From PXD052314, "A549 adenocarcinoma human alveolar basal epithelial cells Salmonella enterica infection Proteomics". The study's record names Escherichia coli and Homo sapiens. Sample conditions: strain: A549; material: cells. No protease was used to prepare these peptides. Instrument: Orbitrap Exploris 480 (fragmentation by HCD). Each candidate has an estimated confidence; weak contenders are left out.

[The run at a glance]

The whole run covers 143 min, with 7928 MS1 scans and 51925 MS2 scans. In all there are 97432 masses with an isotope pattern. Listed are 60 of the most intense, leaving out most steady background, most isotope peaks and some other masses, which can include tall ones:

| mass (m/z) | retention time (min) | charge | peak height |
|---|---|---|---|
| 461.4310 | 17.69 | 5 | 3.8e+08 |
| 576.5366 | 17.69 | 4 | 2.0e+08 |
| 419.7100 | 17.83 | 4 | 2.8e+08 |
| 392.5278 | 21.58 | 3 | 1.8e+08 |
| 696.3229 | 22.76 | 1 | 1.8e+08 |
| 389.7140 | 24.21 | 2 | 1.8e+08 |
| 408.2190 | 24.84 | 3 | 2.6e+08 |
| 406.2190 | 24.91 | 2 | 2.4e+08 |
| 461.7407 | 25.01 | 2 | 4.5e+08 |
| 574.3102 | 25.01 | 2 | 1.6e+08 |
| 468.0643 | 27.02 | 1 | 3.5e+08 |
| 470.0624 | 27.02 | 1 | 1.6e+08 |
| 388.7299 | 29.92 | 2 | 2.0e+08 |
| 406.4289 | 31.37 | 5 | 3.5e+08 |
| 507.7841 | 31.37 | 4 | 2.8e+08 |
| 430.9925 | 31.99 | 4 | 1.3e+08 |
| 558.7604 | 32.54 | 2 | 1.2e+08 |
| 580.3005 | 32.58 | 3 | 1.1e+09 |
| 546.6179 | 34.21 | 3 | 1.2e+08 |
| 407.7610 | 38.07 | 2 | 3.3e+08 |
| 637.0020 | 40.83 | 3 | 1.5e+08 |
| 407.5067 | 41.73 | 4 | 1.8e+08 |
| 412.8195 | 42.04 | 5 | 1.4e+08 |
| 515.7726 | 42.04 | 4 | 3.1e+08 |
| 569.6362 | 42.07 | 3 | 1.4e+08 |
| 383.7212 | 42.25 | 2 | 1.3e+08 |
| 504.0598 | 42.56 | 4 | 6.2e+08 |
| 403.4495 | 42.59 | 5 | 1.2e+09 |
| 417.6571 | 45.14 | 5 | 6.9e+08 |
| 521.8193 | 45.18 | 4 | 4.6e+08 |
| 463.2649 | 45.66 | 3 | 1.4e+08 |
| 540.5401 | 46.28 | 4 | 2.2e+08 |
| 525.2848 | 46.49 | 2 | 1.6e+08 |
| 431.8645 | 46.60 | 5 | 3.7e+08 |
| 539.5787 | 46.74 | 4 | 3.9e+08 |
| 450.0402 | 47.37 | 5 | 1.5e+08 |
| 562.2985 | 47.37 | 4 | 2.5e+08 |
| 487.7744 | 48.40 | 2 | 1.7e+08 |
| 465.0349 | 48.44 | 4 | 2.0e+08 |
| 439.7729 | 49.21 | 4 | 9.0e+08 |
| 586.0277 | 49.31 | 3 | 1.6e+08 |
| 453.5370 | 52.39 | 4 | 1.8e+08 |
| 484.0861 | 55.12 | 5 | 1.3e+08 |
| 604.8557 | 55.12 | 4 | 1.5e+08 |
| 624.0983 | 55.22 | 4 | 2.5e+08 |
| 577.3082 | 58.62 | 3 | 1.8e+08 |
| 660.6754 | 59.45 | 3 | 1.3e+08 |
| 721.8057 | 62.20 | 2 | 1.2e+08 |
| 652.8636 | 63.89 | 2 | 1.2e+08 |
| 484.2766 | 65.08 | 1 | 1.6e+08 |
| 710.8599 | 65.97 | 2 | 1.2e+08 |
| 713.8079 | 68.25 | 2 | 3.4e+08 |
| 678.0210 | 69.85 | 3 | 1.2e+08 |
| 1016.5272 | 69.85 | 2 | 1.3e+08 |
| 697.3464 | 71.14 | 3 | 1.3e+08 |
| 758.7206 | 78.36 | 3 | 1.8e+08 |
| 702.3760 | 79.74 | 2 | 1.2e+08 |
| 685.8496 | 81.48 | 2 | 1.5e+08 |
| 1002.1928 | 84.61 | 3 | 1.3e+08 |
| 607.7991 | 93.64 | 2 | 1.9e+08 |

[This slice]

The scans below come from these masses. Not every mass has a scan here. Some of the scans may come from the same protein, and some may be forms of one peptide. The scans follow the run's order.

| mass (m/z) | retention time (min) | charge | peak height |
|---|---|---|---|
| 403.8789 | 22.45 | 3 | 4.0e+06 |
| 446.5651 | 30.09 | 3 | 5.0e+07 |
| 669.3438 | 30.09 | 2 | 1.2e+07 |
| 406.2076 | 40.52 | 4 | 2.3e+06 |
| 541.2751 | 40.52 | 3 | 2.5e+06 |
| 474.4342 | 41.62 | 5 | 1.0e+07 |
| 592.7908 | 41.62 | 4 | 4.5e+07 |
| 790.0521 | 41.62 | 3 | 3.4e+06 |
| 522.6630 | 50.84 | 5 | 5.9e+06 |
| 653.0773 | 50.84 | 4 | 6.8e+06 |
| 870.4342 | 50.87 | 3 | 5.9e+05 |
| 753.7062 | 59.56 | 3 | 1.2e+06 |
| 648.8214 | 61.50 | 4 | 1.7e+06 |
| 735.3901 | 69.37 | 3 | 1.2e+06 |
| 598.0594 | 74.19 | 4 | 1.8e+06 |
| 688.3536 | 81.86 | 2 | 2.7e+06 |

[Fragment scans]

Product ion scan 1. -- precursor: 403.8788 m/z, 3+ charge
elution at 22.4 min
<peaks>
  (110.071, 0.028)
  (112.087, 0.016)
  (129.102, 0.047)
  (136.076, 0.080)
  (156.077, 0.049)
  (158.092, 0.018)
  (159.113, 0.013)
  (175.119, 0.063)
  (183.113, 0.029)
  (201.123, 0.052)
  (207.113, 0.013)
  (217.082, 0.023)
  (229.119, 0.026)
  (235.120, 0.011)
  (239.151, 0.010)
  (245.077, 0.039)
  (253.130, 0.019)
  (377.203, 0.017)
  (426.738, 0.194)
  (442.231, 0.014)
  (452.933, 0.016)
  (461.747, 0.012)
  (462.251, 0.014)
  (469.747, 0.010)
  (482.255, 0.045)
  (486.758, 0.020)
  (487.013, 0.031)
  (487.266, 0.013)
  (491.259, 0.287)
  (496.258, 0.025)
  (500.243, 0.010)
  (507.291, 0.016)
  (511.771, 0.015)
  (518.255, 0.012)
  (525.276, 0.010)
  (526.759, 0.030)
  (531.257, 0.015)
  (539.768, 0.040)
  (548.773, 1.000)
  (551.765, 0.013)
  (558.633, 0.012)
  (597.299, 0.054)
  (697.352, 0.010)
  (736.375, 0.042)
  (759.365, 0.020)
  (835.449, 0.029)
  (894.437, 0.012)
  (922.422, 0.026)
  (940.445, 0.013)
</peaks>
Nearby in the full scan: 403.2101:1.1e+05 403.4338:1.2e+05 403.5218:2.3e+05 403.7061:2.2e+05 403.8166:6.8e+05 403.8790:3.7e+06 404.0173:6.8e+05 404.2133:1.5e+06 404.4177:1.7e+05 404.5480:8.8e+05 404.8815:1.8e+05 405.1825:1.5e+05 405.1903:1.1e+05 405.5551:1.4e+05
Suggested sequence: IDEVRTGTYR [very high]
From: Tubulin alpha-1B chain (TUBA1B, P68363) (or a close relative)
Labelled peaks: 548.773 -> y(9)(2+), 491.259 -> y(8)(2+), 426.738 -> y(7)(2+), 136.076 -> imm. Y, 175.119 -> y(1), 597.299 -> y(5), 201.123 -> a(2), 482.255 -> y(8)-H2O(2+), 736.375 -> y(6)-NH3, 539.768 -> y(9)-H2O(2+), 245.077 -> internal-DE, 835.449 -> y(7)-NH3, 229.119 -> b(2), 217.082 -> internal-DE-CO, 158.092 -> y(1)-NH3, 377.203 -> y(6)(2+), 112.087 -> imm. R-NH3, 518.255 -> b(9)(2+), 697.352 -> b(6)-NH3, 500.243 -> internal-DEVR

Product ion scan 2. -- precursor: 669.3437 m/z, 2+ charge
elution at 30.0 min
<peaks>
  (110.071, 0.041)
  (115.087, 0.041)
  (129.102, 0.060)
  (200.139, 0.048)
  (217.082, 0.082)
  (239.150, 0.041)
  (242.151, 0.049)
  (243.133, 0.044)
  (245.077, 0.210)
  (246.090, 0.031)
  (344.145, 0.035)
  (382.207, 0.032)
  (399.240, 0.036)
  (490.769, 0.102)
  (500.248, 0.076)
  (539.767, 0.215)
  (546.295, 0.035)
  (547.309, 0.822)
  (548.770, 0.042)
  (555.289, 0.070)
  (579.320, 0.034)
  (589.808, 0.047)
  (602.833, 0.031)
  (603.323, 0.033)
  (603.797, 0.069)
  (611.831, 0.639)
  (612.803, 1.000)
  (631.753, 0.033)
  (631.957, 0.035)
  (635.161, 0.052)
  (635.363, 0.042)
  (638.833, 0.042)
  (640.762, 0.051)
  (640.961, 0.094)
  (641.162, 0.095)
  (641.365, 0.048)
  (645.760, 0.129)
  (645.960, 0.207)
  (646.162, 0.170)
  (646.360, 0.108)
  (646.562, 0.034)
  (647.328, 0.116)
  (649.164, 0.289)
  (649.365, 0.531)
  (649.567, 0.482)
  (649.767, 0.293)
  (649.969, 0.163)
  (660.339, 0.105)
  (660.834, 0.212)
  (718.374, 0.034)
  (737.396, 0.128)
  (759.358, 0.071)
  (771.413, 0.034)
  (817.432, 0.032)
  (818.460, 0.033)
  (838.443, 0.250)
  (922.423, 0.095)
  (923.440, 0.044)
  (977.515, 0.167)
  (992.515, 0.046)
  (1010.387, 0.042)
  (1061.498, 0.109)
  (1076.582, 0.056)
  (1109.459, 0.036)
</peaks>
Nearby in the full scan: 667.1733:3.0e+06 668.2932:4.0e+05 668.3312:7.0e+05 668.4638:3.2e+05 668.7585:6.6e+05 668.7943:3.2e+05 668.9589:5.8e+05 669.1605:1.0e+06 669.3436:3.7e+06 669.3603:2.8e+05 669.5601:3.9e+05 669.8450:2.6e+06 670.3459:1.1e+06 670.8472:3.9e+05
Suggested sequence: DEVRTGTYRQL [very high]
From: Tubulin alpha-1B chain (TUBA1B, P68363) (or a close relative)
Labelled peaks: 547.309 -> y(9)(2+), 611.831 -> y(10)(2+), 838.443 -> y(7), 539.767 -> b(9)(2+), 660.834 -> precursor-NH3(2+), 245.077 -> b(2), 977.515 -> y(8)-NH3, 737.396 -> y(6), 1061.498 -> b(9)-NH3, 660.339 -> precursor-H2O(2+), 922.423 -> b(8), 217.082 -> a(2), 500.248 -> b(4), 759.358 -> b(7), 603.797 -> b(10)(2+), 1076.582 -> y(9)-NH3, 242.151 -> y(2)-H2O, 243.133 -> y(2)-NH3, 399.240 -> y(3)-NH3, 344.145 -> b(3), 579.320 -> y(4), 603.323 -> y(10)-NH3(2+), 602.833 -> y(10)-H2O(2+)

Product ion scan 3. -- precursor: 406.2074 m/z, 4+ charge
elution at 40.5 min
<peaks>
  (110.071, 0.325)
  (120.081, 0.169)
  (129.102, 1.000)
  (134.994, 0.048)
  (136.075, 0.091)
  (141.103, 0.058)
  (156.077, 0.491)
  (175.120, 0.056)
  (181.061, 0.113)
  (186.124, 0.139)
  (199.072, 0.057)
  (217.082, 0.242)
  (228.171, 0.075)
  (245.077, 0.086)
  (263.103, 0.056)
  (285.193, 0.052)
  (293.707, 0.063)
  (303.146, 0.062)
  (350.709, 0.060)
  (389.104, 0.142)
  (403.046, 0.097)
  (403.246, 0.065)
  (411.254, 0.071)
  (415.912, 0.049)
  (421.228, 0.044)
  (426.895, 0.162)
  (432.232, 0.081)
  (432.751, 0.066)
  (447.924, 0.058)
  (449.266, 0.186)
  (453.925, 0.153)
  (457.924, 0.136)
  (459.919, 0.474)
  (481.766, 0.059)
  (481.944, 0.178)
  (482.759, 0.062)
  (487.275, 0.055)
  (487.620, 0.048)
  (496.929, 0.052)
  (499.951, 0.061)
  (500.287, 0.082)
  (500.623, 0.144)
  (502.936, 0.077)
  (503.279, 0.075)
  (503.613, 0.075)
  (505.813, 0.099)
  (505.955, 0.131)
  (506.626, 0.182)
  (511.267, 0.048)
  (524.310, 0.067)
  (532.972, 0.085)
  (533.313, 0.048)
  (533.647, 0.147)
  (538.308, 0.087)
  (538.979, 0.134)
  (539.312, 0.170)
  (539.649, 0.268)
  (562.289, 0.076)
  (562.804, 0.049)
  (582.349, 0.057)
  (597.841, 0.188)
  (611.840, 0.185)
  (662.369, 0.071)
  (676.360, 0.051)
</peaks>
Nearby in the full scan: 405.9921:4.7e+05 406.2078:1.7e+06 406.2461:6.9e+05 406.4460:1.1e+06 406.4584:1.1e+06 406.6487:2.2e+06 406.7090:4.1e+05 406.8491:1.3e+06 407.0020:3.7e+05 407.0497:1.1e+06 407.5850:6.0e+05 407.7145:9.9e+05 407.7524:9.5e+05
Suggested sequence: DEVRTGTYRQLFH [very high]
From: Tubulin alpha-1B chain (TUBA1B, P68363) (or a close relative)
Labelled peaks: 156.077 -> y(1), 459.919 -> y(11)(3+), 110.071 -> imm. H, 217.082 -> a(2), 120.081 -> imm. F, 426.895 -> y(10)(3+), 136.075 -> imm. Y, 245.077 -> b(2), 432.232 -> y(6)(2+), 502.936 -> y(12)(3+), 482.759 -> y(7)(2+), 303.146 -> y(2), 511.267 -> y(8)(2+)

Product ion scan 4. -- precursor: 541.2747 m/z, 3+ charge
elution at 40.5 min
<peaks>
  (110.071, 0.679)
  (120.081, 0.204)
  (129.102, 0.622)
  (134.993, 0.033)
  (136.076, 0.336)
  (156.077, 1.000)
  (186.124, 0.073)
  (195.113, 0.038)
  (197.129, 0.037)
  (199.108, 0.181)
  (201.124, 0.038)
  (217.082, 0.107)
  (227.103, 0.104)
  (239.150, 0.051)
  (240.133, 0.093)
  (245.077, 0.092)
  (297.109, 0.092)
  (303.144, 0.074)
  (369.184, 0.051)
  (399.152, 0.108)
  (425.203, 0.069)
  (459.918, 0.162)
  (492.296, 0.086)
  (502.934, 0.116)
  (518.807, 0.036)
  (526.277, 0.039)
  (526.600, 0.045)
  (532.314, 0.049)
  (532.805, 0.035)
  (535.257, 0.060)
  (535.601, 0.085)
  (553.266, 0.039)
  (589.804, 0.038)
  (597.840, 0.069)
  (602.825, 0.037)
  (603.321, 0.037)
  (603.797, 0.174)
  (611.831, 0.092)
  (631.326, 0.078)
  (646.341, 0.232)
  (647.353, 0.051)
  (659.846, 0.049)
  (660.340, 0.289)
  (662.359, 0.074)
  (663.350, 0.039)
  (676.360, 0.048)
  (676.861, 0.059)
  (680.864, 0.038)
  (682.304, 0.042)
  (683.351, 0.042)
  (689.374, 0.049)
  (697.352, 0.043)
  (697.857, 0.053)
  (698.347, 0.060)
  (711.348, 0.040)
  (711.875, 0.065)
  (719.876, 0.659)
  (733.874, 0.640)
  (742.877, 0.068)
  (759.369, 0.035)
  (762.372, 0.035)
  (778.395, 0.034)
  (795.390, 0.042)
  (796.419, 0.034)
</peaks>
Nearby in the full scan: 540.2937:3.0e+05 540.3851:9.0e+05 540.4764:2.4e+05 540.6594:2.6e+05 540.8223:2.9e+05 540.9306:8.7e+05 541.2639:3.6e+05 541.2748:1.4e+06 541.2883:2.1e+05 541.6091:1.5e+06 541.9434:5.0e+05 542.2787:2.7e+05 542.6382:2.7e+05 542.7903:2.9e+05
Same neutral mass as scan 3, at another charge and at about the same time. Shared peaks include scan 3's b(2), y(1), y(2), y(11)(3+) and y(12)(3+).
Suggested sequence: DEVRTGTYRQLFH [high]
From: Tubulin alpha-1B chain (TUBA1B, P68363) (or a close relative)
Labelled peaks: 156.077 -> y(1), 110.071 -> imm. H, 733.874 -> b(12)(2+), 136.076 -> imm. Y, 660.340 -> b(11)(2+), 120.081 -> imm. F, 603.797 -> b(10)(2+), 459.918 -> y(11)(3+), 502.934 -> y(12)(3+), 217.082 -> a(2), 245.077 -> b(2), 535.601 -> precursor-NH3(3+), 631.326 -> y(10)-NH3(2+), 303.144 -> y(2), 689.374 -> y(11)(2+), 526.277 -> y(4)-H2O, 680.864 -> y(11)-NH3(2+), 759.369 -> b(7)

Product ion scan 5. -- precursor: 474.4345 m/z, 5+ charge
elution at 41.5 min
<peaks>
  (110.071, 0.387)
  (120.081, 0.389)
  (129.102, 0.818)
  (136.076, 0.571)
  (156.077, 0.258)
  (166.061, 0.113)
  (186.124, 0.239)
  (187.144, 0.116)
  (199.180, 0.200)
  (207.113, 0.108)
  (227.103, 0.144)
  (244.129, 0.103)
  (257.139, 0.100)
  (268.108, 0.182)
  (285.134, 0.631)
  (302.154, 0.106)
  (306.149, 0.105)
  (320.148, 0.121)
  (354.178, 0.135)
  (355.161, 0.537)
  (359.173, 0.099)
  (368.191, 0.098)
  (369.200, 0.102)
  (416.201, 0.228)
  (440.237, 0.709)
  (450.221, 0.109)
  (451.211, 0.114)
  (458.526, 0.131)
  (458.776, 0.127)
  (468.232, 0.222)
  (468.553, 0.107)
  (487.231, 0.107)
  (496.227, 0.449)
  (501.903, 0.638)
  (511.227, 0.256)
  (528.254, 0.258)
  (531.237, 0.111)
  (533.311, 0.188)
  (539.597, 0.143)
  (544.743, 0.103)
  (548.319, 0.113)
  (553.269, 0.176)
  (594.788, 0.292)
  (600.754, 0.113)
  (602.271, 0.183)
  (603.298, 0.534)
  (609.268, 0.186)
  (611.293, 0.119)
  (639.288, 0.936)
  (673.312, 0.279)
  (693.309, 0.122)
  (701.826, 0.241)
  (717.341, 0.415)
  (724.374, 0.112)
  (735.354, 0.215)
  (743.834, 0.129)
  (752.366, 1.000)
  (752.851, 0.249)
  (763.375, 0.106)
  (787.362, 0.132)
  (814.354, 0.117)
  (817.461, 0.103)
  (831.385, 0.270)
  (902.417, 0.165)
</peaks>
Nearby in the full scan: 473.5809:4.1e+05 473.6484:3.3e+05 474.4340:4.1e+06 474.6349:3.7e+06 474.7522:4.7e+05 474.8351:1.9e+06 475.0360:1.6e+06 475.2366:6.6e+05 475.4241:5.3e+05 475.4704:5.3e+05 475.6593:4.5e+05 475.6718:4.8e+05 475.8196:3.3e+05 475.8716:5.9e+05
Suggested sequence: FHPEQLITGKEDAANNYARGH [very high]
From: Tubulin alpha-1B chain (TUBA1B, P68363) (or a close relative)
Labelled peaks: 752.366 -> b(6), 639.288 -> b(5), 440.237 -> y(4), 501.903 -> y(14)(3+), 285.134 -> b(2), 136.076 -> imm. Y, 355.161 -> internal-PEQ, 603.298 -> y(5), 717.341 -> y(6), 120.081 -> imm. F, 110.071 -> imm. H, 673.312 -> y(12)(2+), 831.385 -> y(7), 156.077 -> y(1), 511.227 -> b(4), 701.826 -> y(13)(2+), 186.124 -> internal-GK, 416.201 -> y(7)(2+), 735.354 -> b(6)-NH3, 609.268 -> y(11)(2+), 902.417 -> y(8), 227.103 -> internal-PE, 539.597 -> y(15)(3+), 743.834 -> y(14)-NH3(2+), 693.309 -> y(13)-NH3(2+), 320.148 -> b(5)(2+), 611.293 -> a(5), 814.354 -> y(7)-NH3, 600.754 -> y(11)-NH3(2+), 724.374 -> a(6), 487.231 -> y(9)(2+), 302.154 -> y(5)(2+), 544.743 -> y(10)(2+), 369.200 -> y(3), 257.139 -> a(2), 359.173 -> y(6)(2+)

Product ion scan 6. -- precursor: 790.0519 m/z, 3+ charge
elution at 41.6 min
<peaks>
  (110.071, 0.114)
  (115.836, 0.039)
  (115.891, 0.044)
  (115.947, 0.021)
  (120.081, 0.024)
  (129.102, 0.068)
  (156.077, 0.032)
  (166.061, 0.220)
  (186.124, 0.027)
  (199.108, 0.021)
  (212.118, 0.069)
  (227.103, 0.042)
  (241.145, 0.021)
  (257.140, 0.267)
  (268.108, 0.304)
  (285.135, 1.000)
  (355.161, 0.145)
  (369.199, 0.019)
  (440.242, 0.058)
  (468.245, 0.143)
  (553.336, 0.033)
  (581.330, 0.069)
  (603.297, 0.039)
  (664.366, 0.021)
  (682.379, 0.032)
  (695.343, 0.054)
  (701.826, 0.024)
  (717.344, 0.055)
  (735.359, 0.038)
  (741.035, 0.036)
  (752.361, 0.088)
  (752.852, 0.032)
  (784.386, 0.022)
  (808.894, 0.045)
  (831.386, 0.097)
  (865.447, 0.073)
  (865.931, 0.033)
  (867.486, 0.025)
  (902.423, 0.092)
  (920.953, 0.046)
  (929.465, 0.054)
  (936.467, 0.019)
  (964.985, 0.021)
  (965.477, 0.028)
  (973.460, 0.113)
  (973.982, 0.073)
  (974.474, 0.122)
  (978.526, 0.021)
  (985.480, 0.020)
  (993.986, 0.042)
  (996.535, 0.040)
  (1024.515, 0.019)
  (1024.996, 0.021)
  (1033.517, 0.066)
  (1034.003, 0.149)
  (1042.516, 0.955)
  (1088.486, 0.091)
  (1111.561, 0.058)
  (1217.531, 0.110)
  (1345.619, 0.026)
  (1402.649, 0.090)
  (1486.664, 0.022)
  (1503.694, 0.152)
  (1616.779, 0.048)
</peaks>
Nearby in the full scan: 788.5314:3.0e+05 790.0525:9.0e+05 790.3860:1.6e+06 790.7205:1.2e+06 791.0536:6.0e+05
Same neutral mass as scan 5, in a different charge state and at about the same time. The peaks in common include scan 5's b(2), y(1), y(3), y(5), y(6), y(7), y(8) and y(13)(2+).
Suggested sequence: FHPEQLITGKEDAANNYARGH [very high]
From: Tubulin alpha-1B chain (TUBA1B, P68363) (or a close relative)
Labelled peaks: 285.135 -> b(2), 1042.516 -> y(19)(2+), 257.140 -> a(2), 1503.694 -> y(14), 1034.003 -> y(19)-NH3(2+), 355.161 -> internal-PEQ, 468.245 -> internal-PEQL, 110.071 -> imm. H, 973.460 -> y(9), 1217.531 -> y(11), 831.386 -> y(7), 902.423 -> y(8), 1088.486 -> y(10), 1402.649 -> y(13), 581.330 -> internal-PEQLI, 717.344 -> y(6), 695.343 -> y(19)(3+), 929.465 -> y(17)(2+), 1616.779 -> y(15), 920.953 -> y(17)-NH3(2+), 808.894 -> y(15)(2+), 227.103 -> internal-PE, 993.986 -> y(18)(2+), 603.297 -> y(5), 741.035 -> y(20)(3+), 682.379 -> internal-PEQLIT, 156.077 -> y(1), 186.124 -> internal-GK, 1345.619 -> y(12), 120.081 -> imm. F, 701.826 -> y(13)(2+), 1486.664 -> y(14)-NH3, 199.108 -> internal-PE-CO, 985.480 -> y(18)-NH3(2+), 369.199 -> y(3)

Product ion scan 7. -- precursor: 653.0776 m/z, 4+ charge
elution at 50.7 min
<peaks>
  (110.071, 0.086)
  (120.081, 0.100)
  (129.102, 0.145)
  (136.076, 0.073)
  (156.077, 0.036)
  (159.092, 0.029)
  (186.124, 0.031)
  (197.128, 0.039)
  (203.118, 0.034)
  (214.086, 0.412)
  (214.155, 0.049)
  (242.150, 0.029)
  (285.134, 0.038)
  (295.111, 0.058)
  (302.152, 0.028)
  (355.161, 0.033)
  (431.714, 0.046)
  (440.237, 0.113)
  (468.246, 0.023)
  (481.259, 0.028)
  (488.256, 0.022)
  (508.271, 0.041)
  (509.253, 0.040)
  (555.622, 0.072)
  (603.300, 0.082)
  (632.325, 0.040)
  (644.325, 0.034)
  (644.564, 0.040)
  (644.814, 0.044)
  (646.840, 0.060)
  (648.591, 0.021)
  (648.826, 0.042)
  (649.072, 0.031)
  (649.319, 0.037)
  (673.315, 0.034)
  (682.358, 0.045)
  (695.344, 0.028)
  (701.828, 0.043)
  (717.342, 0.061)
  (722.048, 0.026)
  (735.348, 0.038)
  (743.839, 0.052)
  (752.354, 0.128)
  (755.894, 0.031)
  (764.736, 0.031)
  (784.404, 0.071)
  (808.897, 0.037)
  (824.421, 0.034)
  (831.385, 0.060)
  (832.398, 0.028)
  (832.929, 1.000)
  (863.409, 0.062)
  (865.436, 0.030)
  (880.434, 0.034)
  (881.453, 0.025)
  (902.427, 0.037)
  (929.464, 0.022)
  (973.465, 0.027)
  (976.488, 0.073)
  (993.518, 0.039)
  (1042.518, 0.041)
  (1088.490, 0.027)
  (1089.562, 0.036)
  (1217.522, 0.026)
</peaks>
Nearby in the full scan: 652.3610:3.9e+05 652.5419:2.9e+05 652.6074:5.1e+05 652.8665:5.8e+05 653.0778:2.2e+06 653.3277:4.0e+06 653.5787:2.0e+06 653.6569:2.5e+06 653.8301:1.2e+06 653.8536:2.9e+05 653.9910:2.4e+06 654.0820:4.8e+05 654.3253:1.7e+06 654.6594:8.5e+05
Against scan 5, the neutral mass is about 241.15 Da heavier. Shared peaks include that scan's y(4), y(5), y(5)(2+), y(6), y(7), y(8), y(12)(2+) and y(13)(2+). Shifted by that mass: scan 5's b(5) to 880.434 (b(7) here), b(6) to 993.518 (b(8) here).
Suggested sequence: QLFHPEQLITGKEDAANNYARGH [very high]
From: Tubulin alpha-1B chain (TUBA1B, P68363) (or a close relative)
Labelled peaks: 752.354 -> y(14)(2+), 440.237 -> y(4), 120.081 -> imm. F, 110.071 -> imm. H, 603.300 -> y(5), 976.488 -> b(8)-NH3, 136.076 -> imm. Y, 863.409 -> b(7)-NH3, 717.342 -> y(6), 831.385 -> y(7), 743.839 -> y(14)-NH3(2+), 214.155 -> a(2), 431.714 -> b(7)-H2O(2+), 701.828 -> y(13)(2+), 648.826 -> precursor-NH3(4+), 1042.518 -> y(19)(2+), 508.271 -> b(4)-H2O, 509.253 -> b(4)-NH3, 993.518 -> b(8), 735.348 -> b(6)-NH3, 285.134 -> internal-FH, 902.427 -> y(8), 649.319 -> precursor-NH3(4+) 2nd isotope, 808.897 -> y(15)(2+), 156.077 -> y(1), 1089.562 -> b(9)-NH3, 673.315 -> y(12)(2+), 880.434 -> b(7), 355.161 -> internal-PEQ, 186.124 -> internal-GK, 649.072 -> precursor-NH3(4+) isotope, 865.436 -> y(16)(2+), 242.150 -> b(2), 302.152 -> y(5)(2+), 695.344 -> y(19)(3+), 1088.490 -> y(10), 973.465 -> y(9), 1217.522 -> y(11), 881.453 -> b(16)-NH3(2+), 468.246 -> internal-PEQL, 488.256 -> b(8)-H2O(2+), 929.464 -> y(17)(2+)

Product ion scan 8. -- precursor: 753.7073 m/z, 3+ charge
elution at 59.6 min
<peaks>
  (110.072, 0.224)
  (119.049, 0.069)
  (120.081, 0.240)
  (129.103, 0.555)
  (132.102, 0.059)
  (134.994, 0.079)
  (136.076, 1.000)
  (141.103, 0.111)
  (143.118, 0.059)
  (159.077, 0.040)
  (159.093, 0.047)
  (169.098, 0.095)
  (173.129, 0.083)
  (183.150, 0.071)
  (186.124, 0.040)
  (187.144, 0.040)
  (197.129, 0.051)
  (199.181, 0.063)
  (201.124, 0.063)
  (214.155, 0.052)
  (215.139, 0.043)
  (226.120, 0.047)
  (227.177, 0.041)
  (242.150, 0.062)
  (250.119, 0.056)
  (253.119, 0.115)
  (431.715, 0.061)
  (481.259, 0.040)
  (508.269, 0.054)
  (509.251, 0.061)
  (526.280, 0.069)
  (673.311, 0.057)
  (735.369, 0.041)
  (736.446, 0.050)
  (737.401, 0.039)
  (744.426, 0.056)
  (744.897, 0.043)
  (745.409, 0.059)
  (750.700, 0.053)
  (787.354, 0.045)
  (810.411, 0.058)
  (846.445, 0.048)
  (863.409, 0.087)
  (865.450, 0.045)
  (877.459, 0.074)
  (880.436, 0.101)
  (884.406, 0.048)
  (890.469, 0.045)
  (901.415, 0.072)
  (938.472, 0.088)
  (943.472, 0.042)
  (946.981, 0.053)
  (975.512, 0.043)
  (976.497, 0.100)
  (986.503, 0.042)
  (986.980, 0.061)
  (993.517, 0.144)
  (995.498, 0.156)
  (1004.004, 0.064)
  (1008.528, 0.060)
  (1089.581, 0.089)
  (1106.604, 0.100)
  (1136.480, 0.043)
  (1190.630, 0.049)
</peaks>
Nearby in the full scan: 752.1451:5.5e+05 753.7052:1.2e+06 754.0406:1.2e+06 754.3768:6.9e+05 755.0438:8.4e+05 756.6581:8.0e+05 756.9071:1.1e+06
Suggested sequence: QLFHPEQLITGKEDAANNYA [low]; or QIFHPEQLITGKEDAANNYA [low]
From: Tubulin alpha-1B chain (TUBA1B, P68363) (or a close relative)
Labelled peaks (best match): 136.076 -> imm. Y, 120.081 -> imm. F, 110.072 -> imm. H, 995.498 -> b(18)-NH3(2+), 993.517 -> b(8), 253.119 -> y(2), 880.436 -> b(7), 976.497 -> b(8)-NH3, 1106.604 -> b(9), 1089.581 -> b(9)-NH3, 938.472 -> b(17)-NH3(2+), 863.409 -> b(7)-NH3, 526.280 -> b(4), 1004.004 -> b(18)(2+), 199.181 -> internal-LI-CO, 242.150 -> b(2), 431.715 -> b(7)-H2O(2+), 509.251 -> b(4)-NH3, 810.411 -> b(14)-NH3(2+), 508.269 -> b(4)-H2O, 946.981 -> b(17)(2+), 214.155 -> a(2), 197.129 -> internal-IT-H2O, 1190.630 -> b(10)-NH3, 1136.480 -> y(11)-NH3, 215.139 -> internal-IT, 975.512 -> b(8)-H2O, 227.177 -> internal-LI, 187.144 -> internal-IT-CO, 186.124 -> internal-GK, 159.077 -> internal-TG

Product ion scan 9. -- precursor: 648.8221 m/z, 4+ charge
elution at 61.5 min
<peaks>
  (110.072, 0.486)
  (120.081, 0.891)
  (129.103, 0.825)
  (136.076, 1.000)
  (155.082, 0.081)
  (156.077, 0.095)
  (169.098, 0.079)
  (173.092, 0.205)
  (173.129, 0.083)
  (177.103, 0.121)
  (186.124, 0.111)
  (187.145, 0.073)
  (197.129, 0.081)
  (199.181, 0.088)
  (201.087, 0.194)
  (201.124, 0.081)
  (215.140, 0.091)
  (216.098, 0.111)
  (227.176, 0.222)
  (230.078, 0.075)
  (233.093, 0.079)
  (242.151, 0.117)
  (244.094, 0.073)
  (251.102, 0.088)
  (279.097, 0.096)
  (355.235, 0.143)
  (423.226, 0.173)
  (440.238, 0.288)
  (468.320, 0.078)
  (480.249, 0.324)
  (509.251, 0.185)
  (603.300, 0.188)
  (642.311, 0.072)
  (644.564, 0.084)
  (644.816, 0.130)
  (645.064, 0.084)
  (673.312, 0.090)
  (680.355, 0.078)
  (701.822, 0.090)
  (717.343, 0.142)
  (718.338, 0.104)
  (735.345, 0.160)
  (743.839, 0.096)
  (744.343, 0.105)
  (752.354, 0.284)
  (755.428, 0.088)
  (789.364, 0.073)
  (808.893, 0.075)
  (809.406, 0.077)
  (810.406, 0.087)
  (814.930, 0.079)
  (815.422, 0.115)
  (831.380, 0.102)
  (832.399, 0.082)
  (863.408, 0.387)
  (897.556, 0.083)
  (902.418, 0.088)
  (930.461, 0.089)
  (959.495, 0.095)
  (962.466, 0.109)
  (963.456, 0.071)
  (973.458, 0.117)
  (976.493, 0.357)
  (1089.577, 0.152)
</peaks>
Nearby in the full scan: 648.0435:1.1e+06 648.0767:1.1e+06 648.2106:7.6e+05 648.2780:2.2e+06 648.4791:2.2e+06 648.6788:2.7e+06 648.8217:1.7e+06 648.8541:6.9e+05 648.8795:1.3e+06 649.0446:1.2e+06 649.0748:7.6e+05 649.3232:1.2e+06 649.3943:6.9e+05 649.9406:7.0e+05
Relative to scan 7, the neutral mass is about 17.02 Da lighter. The peaks in common include scan 7's y(6), y(7), y(8), y(9), y(12)(2+), y(13)(2+), y(14)(2+) and y(15)(2+). Moved by the same mass: scan 7's b(7) to 863.408, b(8) to 976.493.
Suggested sequence: [-17.0265]-QLFHPEQLITGKEDAANNYARGH [very high]
From: Tubulin alpha-1B chain (TUBA1B, P68363) (or a close relative)
Labelled peaks: 136.076 -> imm. Y, 120.081 -> imm. F, 110.072 -> imm. H, 863.408 -> b(7), 976.493 -> b(8), 440.238 -> y(4), 752.354 -> y(14)(2+), 227.176 -> internal-LI, 603.300 -> y(5), 509.251 -> b(4), 735.345 -> b(6), 1089.577 -> b(9), 355.235 -> internal-QLI, 717.343 -> y(6), 644.816 -> precursor-NH3(4+) isotope, 242.151 -> internal-QL, 973.458 -> y(9), 186.124 -> internal-GK, 744.343 -> y(14)-NH3(2+) isotope, 718.338 -> b(19)(3+), 831.380 -> y(7), 743.839 -> y(14)-NH3(2+), 156.077 -> y(1), 215.140 -> internal-IT, 701.822 -> y(13)(2+), 673.312 -> y(12)(2+), 199.181 -> internal-LI-CO, 902.418 -> y(8), 810.406 -> b(14)(2+), 645.064 -> precursor-NH3(4+) 2nd isotope, 644.564 -> precursor-NH3(4+), 197.129 -> a(2), 808.893 -> y(15)(2+), 187.145 -> internal-IT-CO

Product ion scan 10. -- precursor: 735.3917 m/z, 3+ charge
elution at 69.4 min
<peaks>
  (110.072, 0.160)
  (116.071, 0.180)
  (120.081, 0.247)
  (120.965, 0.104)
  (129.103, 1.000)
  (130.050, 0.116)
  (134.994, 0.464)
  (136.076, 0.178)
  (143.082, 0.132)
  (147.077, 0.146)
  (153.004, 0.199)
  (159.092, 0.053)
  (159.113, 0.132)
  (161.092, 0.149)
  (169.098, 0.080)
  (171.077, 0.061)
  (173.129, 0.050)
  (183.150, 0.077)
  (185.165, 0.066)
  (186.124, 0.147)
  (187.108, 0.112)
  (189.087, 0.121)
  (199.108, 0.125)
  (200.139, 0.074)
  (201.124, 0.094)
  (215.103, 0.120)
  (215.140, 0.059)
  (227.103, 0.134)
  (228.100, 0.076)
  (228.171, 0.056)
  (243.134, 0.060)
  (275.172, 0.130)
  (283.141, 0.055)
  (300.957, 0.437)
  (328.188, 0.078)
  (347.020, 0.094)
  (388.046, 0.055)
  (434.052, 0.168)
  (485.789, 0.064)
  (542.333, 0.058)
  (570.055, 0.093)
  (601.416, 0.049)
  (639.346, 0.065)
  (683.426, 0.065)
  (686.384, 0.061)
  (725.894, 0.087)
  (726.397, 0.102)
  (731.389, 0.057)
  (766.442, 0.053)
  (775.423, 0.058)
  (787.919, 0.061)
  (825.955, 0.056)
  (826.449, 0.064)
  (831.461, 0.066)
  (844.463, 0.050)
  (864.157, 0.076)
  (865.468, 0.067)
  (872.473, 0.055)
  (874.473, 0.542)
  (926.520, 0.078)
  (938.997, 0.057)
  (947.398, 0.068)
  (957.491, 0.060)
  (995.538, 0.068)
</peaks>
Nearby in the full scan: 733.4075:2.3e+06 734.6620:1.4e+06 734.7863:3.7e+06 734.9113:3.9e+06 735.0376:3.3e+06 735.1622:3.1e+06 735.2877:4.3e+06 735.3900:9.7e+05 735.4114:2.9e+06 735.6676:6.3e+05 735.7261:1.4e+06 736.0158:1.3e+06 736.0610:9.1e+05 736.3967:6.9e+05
Suggested sequence: VDLEPTVIDEVRTGTYRQL [high]
From: Tubulin alpha-1B chain (TUBA1B, P68363) (or a close relative)
Labelled peaks: 874.473 -> y(15)(2+), 136.076 -> imm. Y, 215.103 -> b(2), 187.108 -> a(2), 726.397 -> y(12)(2+) isotope, 725.894 -> y(12)(2+), 328.188 -> b(3), 995.538 -> y(17)(2+), 865.468 -> y(15)-H2O(2+), 826.449 -> y(14)(2+) isotope, 243.134 -> y(2)-NH3, 775.423 -> y(13)(2+), 938.997 -> y(16)(2+), 825.955 -> y(14)(2+)

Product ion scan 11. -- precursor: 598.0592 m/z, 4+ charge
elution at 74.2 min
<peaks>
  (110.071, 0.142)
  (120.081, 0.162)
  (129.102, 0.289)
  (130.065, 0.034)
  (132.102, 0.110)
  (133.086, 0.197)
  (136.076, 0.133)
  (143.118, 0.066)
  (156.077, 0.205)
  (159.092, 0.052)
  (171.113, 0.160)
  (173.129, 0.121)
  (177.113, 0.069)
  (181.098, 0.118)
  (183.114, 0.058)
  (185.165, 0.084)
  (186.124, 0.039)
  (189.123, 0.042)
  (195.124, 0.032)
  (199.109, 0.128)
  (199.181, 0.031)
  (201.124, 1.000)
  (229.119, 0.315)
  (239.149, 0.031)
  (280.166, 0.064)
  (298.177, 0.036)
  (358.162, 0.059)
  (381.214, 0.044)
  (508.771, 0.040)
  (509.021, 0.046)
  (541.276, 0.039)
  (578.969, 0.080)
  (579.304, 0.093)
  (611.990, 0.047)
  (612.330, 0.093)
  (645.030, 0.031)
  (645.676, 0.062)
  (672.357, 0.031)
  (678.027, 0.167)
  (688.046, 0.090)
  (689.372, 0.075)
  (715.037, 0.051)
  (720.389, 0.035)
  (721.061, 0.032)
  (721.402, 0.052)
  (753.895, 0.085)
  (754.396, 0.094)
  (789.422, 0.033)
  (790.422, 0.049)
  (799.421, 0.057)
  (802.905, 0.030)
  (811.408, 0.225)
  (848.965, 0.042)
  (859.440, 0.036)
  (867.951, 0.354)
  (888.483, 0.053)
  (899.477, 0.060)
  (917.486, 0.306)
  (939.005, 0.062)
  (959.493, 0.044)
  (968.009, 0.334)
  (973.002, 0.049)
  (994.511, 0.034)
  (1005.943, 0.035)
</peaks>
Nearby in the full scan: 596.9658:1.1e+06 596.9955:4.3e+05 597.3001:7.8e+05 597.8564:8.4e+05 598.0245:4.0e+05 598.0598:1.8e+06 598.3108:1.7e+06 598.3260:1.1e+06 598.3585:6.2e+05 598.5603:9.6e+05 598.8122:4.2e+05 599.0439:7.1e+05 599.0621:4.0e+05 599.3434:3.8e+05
Suggested sequence: DLEPTVIDEVRTGTYRQLFH [high]
From: Tubulin alpha-1B chain (TUBA1B, P68363) (or a close relative)
Labelled peaks: 201.124 -> a(2), 867.951 -> y(14)(2+), 968.009 -> y(16)(2+), 229.119 -> b(2), 917.486 -> y(15)(2+), 811.408 -> y(13)(2+), 156.077 -> y(1), 678.027 -> y(17)(3+), 120.081 -> imm. F, 171.113 -> internal-PT-CO, 110.071 -> imm. H, 136.076 -> imm. Y, 199.109 -> internal-PT, 181.098 -> internal-PT-H2O, 754.396 -> y(12)(2+) isotope, 579.304 -> y(14)(3+) isotope, 753.895 -> y(12)(2+), 578.969 -> y(14)(3+), 689.372 -> y(11)(2+), 280.166 -> internal-PTV-H2O, 645.676 -> y(16)(3+), 358.162 -> b(3), 611.990 -> y(15)(3+), 509.021 -> y(17)(4+) isotope, 959.493 -> y(16)-NH3(2+), 508.771 -> y(17)(4+), 541.276 -> y(13)(3+), 298.177 -> internal-PTV, 859.440 -> y(14)-NH3(2+)

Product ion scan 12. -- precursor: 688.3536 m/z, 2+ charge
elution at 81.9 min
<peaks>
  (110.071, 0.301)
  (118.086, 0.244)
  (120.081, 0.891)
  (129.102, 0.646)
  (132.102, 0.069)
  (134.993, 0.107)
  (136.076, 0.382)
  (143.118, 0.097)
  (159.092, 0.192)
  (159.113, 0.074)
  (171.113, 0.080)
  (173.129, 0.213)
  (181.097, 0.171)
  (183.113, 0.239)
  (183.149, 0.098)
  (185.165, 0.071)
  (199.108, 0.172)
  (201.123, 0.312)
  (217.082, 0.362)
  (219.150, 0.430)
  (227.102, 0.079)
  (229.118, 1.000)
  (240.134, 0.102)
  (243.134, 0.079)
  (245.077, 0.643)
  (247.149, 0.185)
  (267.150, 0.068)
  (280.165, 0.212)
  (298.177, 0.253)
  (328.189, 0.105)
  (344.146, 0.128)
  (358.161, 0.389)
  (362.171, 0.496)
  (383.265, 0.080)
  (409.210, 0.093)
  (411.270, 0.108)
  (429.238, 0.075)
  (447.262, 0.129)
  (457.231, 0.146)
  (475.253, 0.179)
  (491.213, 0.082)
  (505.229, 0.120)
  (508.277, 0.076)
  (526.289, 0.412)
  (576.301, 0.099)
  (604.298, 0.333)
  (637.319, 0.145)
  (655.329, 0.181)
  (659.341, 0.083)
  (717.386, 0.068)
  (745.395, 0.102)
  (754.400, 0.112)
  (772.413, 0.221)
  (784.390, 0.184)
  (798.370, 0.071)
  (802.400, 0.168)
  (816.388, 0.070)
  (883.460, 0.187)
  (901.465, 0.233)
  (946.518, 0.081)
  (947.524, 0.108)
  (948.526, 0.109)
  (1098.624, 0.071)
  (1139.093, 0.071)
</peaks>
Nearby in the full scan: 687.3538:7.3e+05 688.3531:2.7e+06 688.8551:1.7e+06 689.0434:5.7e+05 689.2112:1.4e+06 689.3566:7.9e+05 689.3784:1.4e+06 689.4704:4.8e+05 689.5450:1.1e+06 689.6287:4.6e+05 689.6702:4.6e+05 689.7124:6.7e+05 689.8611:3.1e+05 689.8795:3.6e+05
Suggested sequence: FVDLEPTVIDEV [very high]
From: Tubulin alpha-1B chain (TUBA1B, P68363) (or a close relative)
Labelled peaks: 229.118 -> y(2)-H2O, 120.081 -> imm. F, 362.171 -> b(3), 219.150 -> a(2), 526.289 -> internal-PTVID, 358.161 -> internal-DLE, 604.298 -> b(5), 298.177 -> internal-PTV, 118.086 -> y(1), 901.465 -> b(8), 772.413 -> y(7), 280.165 -> internal-PTV-H2O, 883.460 -> b(8)-H2O, 247.149 -> b(2), 784.390 -> b(7)-H2O, 655.329 -> internal-PTVIDE, 475.253 -> b(4), 802.400 -> b(7), 457.231 -> y(4)-H2O, 447.262 -> a(4), 344.146 -> y(3)-H2O, 754.400 -> y(7)-H2O, 328.189 -> internal-VDL, 576.301 -> a(5), 429.238 -> internal-TVID

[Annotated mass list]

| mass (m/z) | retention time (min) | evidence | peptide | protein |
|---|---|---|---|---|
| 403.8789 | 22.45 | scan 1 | IDEVRTGTYR | TUBA1B (or a close relative) |
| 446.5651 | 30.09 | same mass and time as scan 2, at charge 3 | DEVRTGTYRQL | TUBA1B (or a close relative) |
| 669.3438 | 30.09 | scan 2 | DEVRTGTYRQL | TUBA1B (or a close relative) |
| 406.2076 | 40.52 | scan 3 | DEVRTGTYRQLFH | TUBA1B (or a close relative) |
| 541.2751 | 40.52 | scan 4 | DEVRTGTYRQLFH | TUBA1B (or a close relative) |
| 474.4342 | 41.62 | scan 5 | FHPEQLITGKEDAANNYARGH | TUBA1B (or a close relative) |
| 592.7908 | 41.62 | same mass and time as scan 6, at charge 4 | FHPEQLITGKEDAANNYARGH | TUBA1B (or a close relative) |
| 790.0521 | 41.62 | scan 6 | FHPEQLITGKEDAANNYARGH | TUBA1B (or a close relative) |
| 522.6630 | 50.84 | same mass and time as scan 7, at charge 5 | QLFHPEQLITGKEDAANNYARGH | TUBA1B (or a close relative) |
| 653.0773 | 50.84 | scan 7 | QLFHPEQLITGKEDAANNYARGH | TUBA1B (or a close relative) |
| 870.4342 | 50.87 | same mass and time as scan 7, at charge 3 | QLFHPEQLITGKEDAANNYARGH | TUBA1B (or a close relative) |
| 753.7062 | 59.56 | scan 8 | QLFHPEQLITGKEDAANNYA (I or L uncertain) | TUBA1B (or a close relative) |
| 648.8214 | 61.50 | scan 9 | [-17.0265]-QLFHPEQLITGKEDAANNYARGH | TUBA1B (or a close relative) |
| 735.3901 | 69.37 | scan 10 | VDLEPTVIDEVRTGTYRQL | TUBA1B (or a close relative) |
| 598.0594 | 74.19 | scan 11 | DLEPTVIDEVRTGTYRQLFH | TUBA1B (or a close relative) |
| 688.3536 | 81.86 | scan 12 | FVDLEPTVIDEV | TUBA1B (or a close relative) |

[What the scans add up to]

- Scans 1, 2, 3, 4, 5, 6, 7, 8, 9, 10, 11 and 12: 9 peptides of Tubulin alpha-1B chain (TUBA1B, P68363). These scans cover residues 67-107 of its 451 residues. Each could also come from a close relative.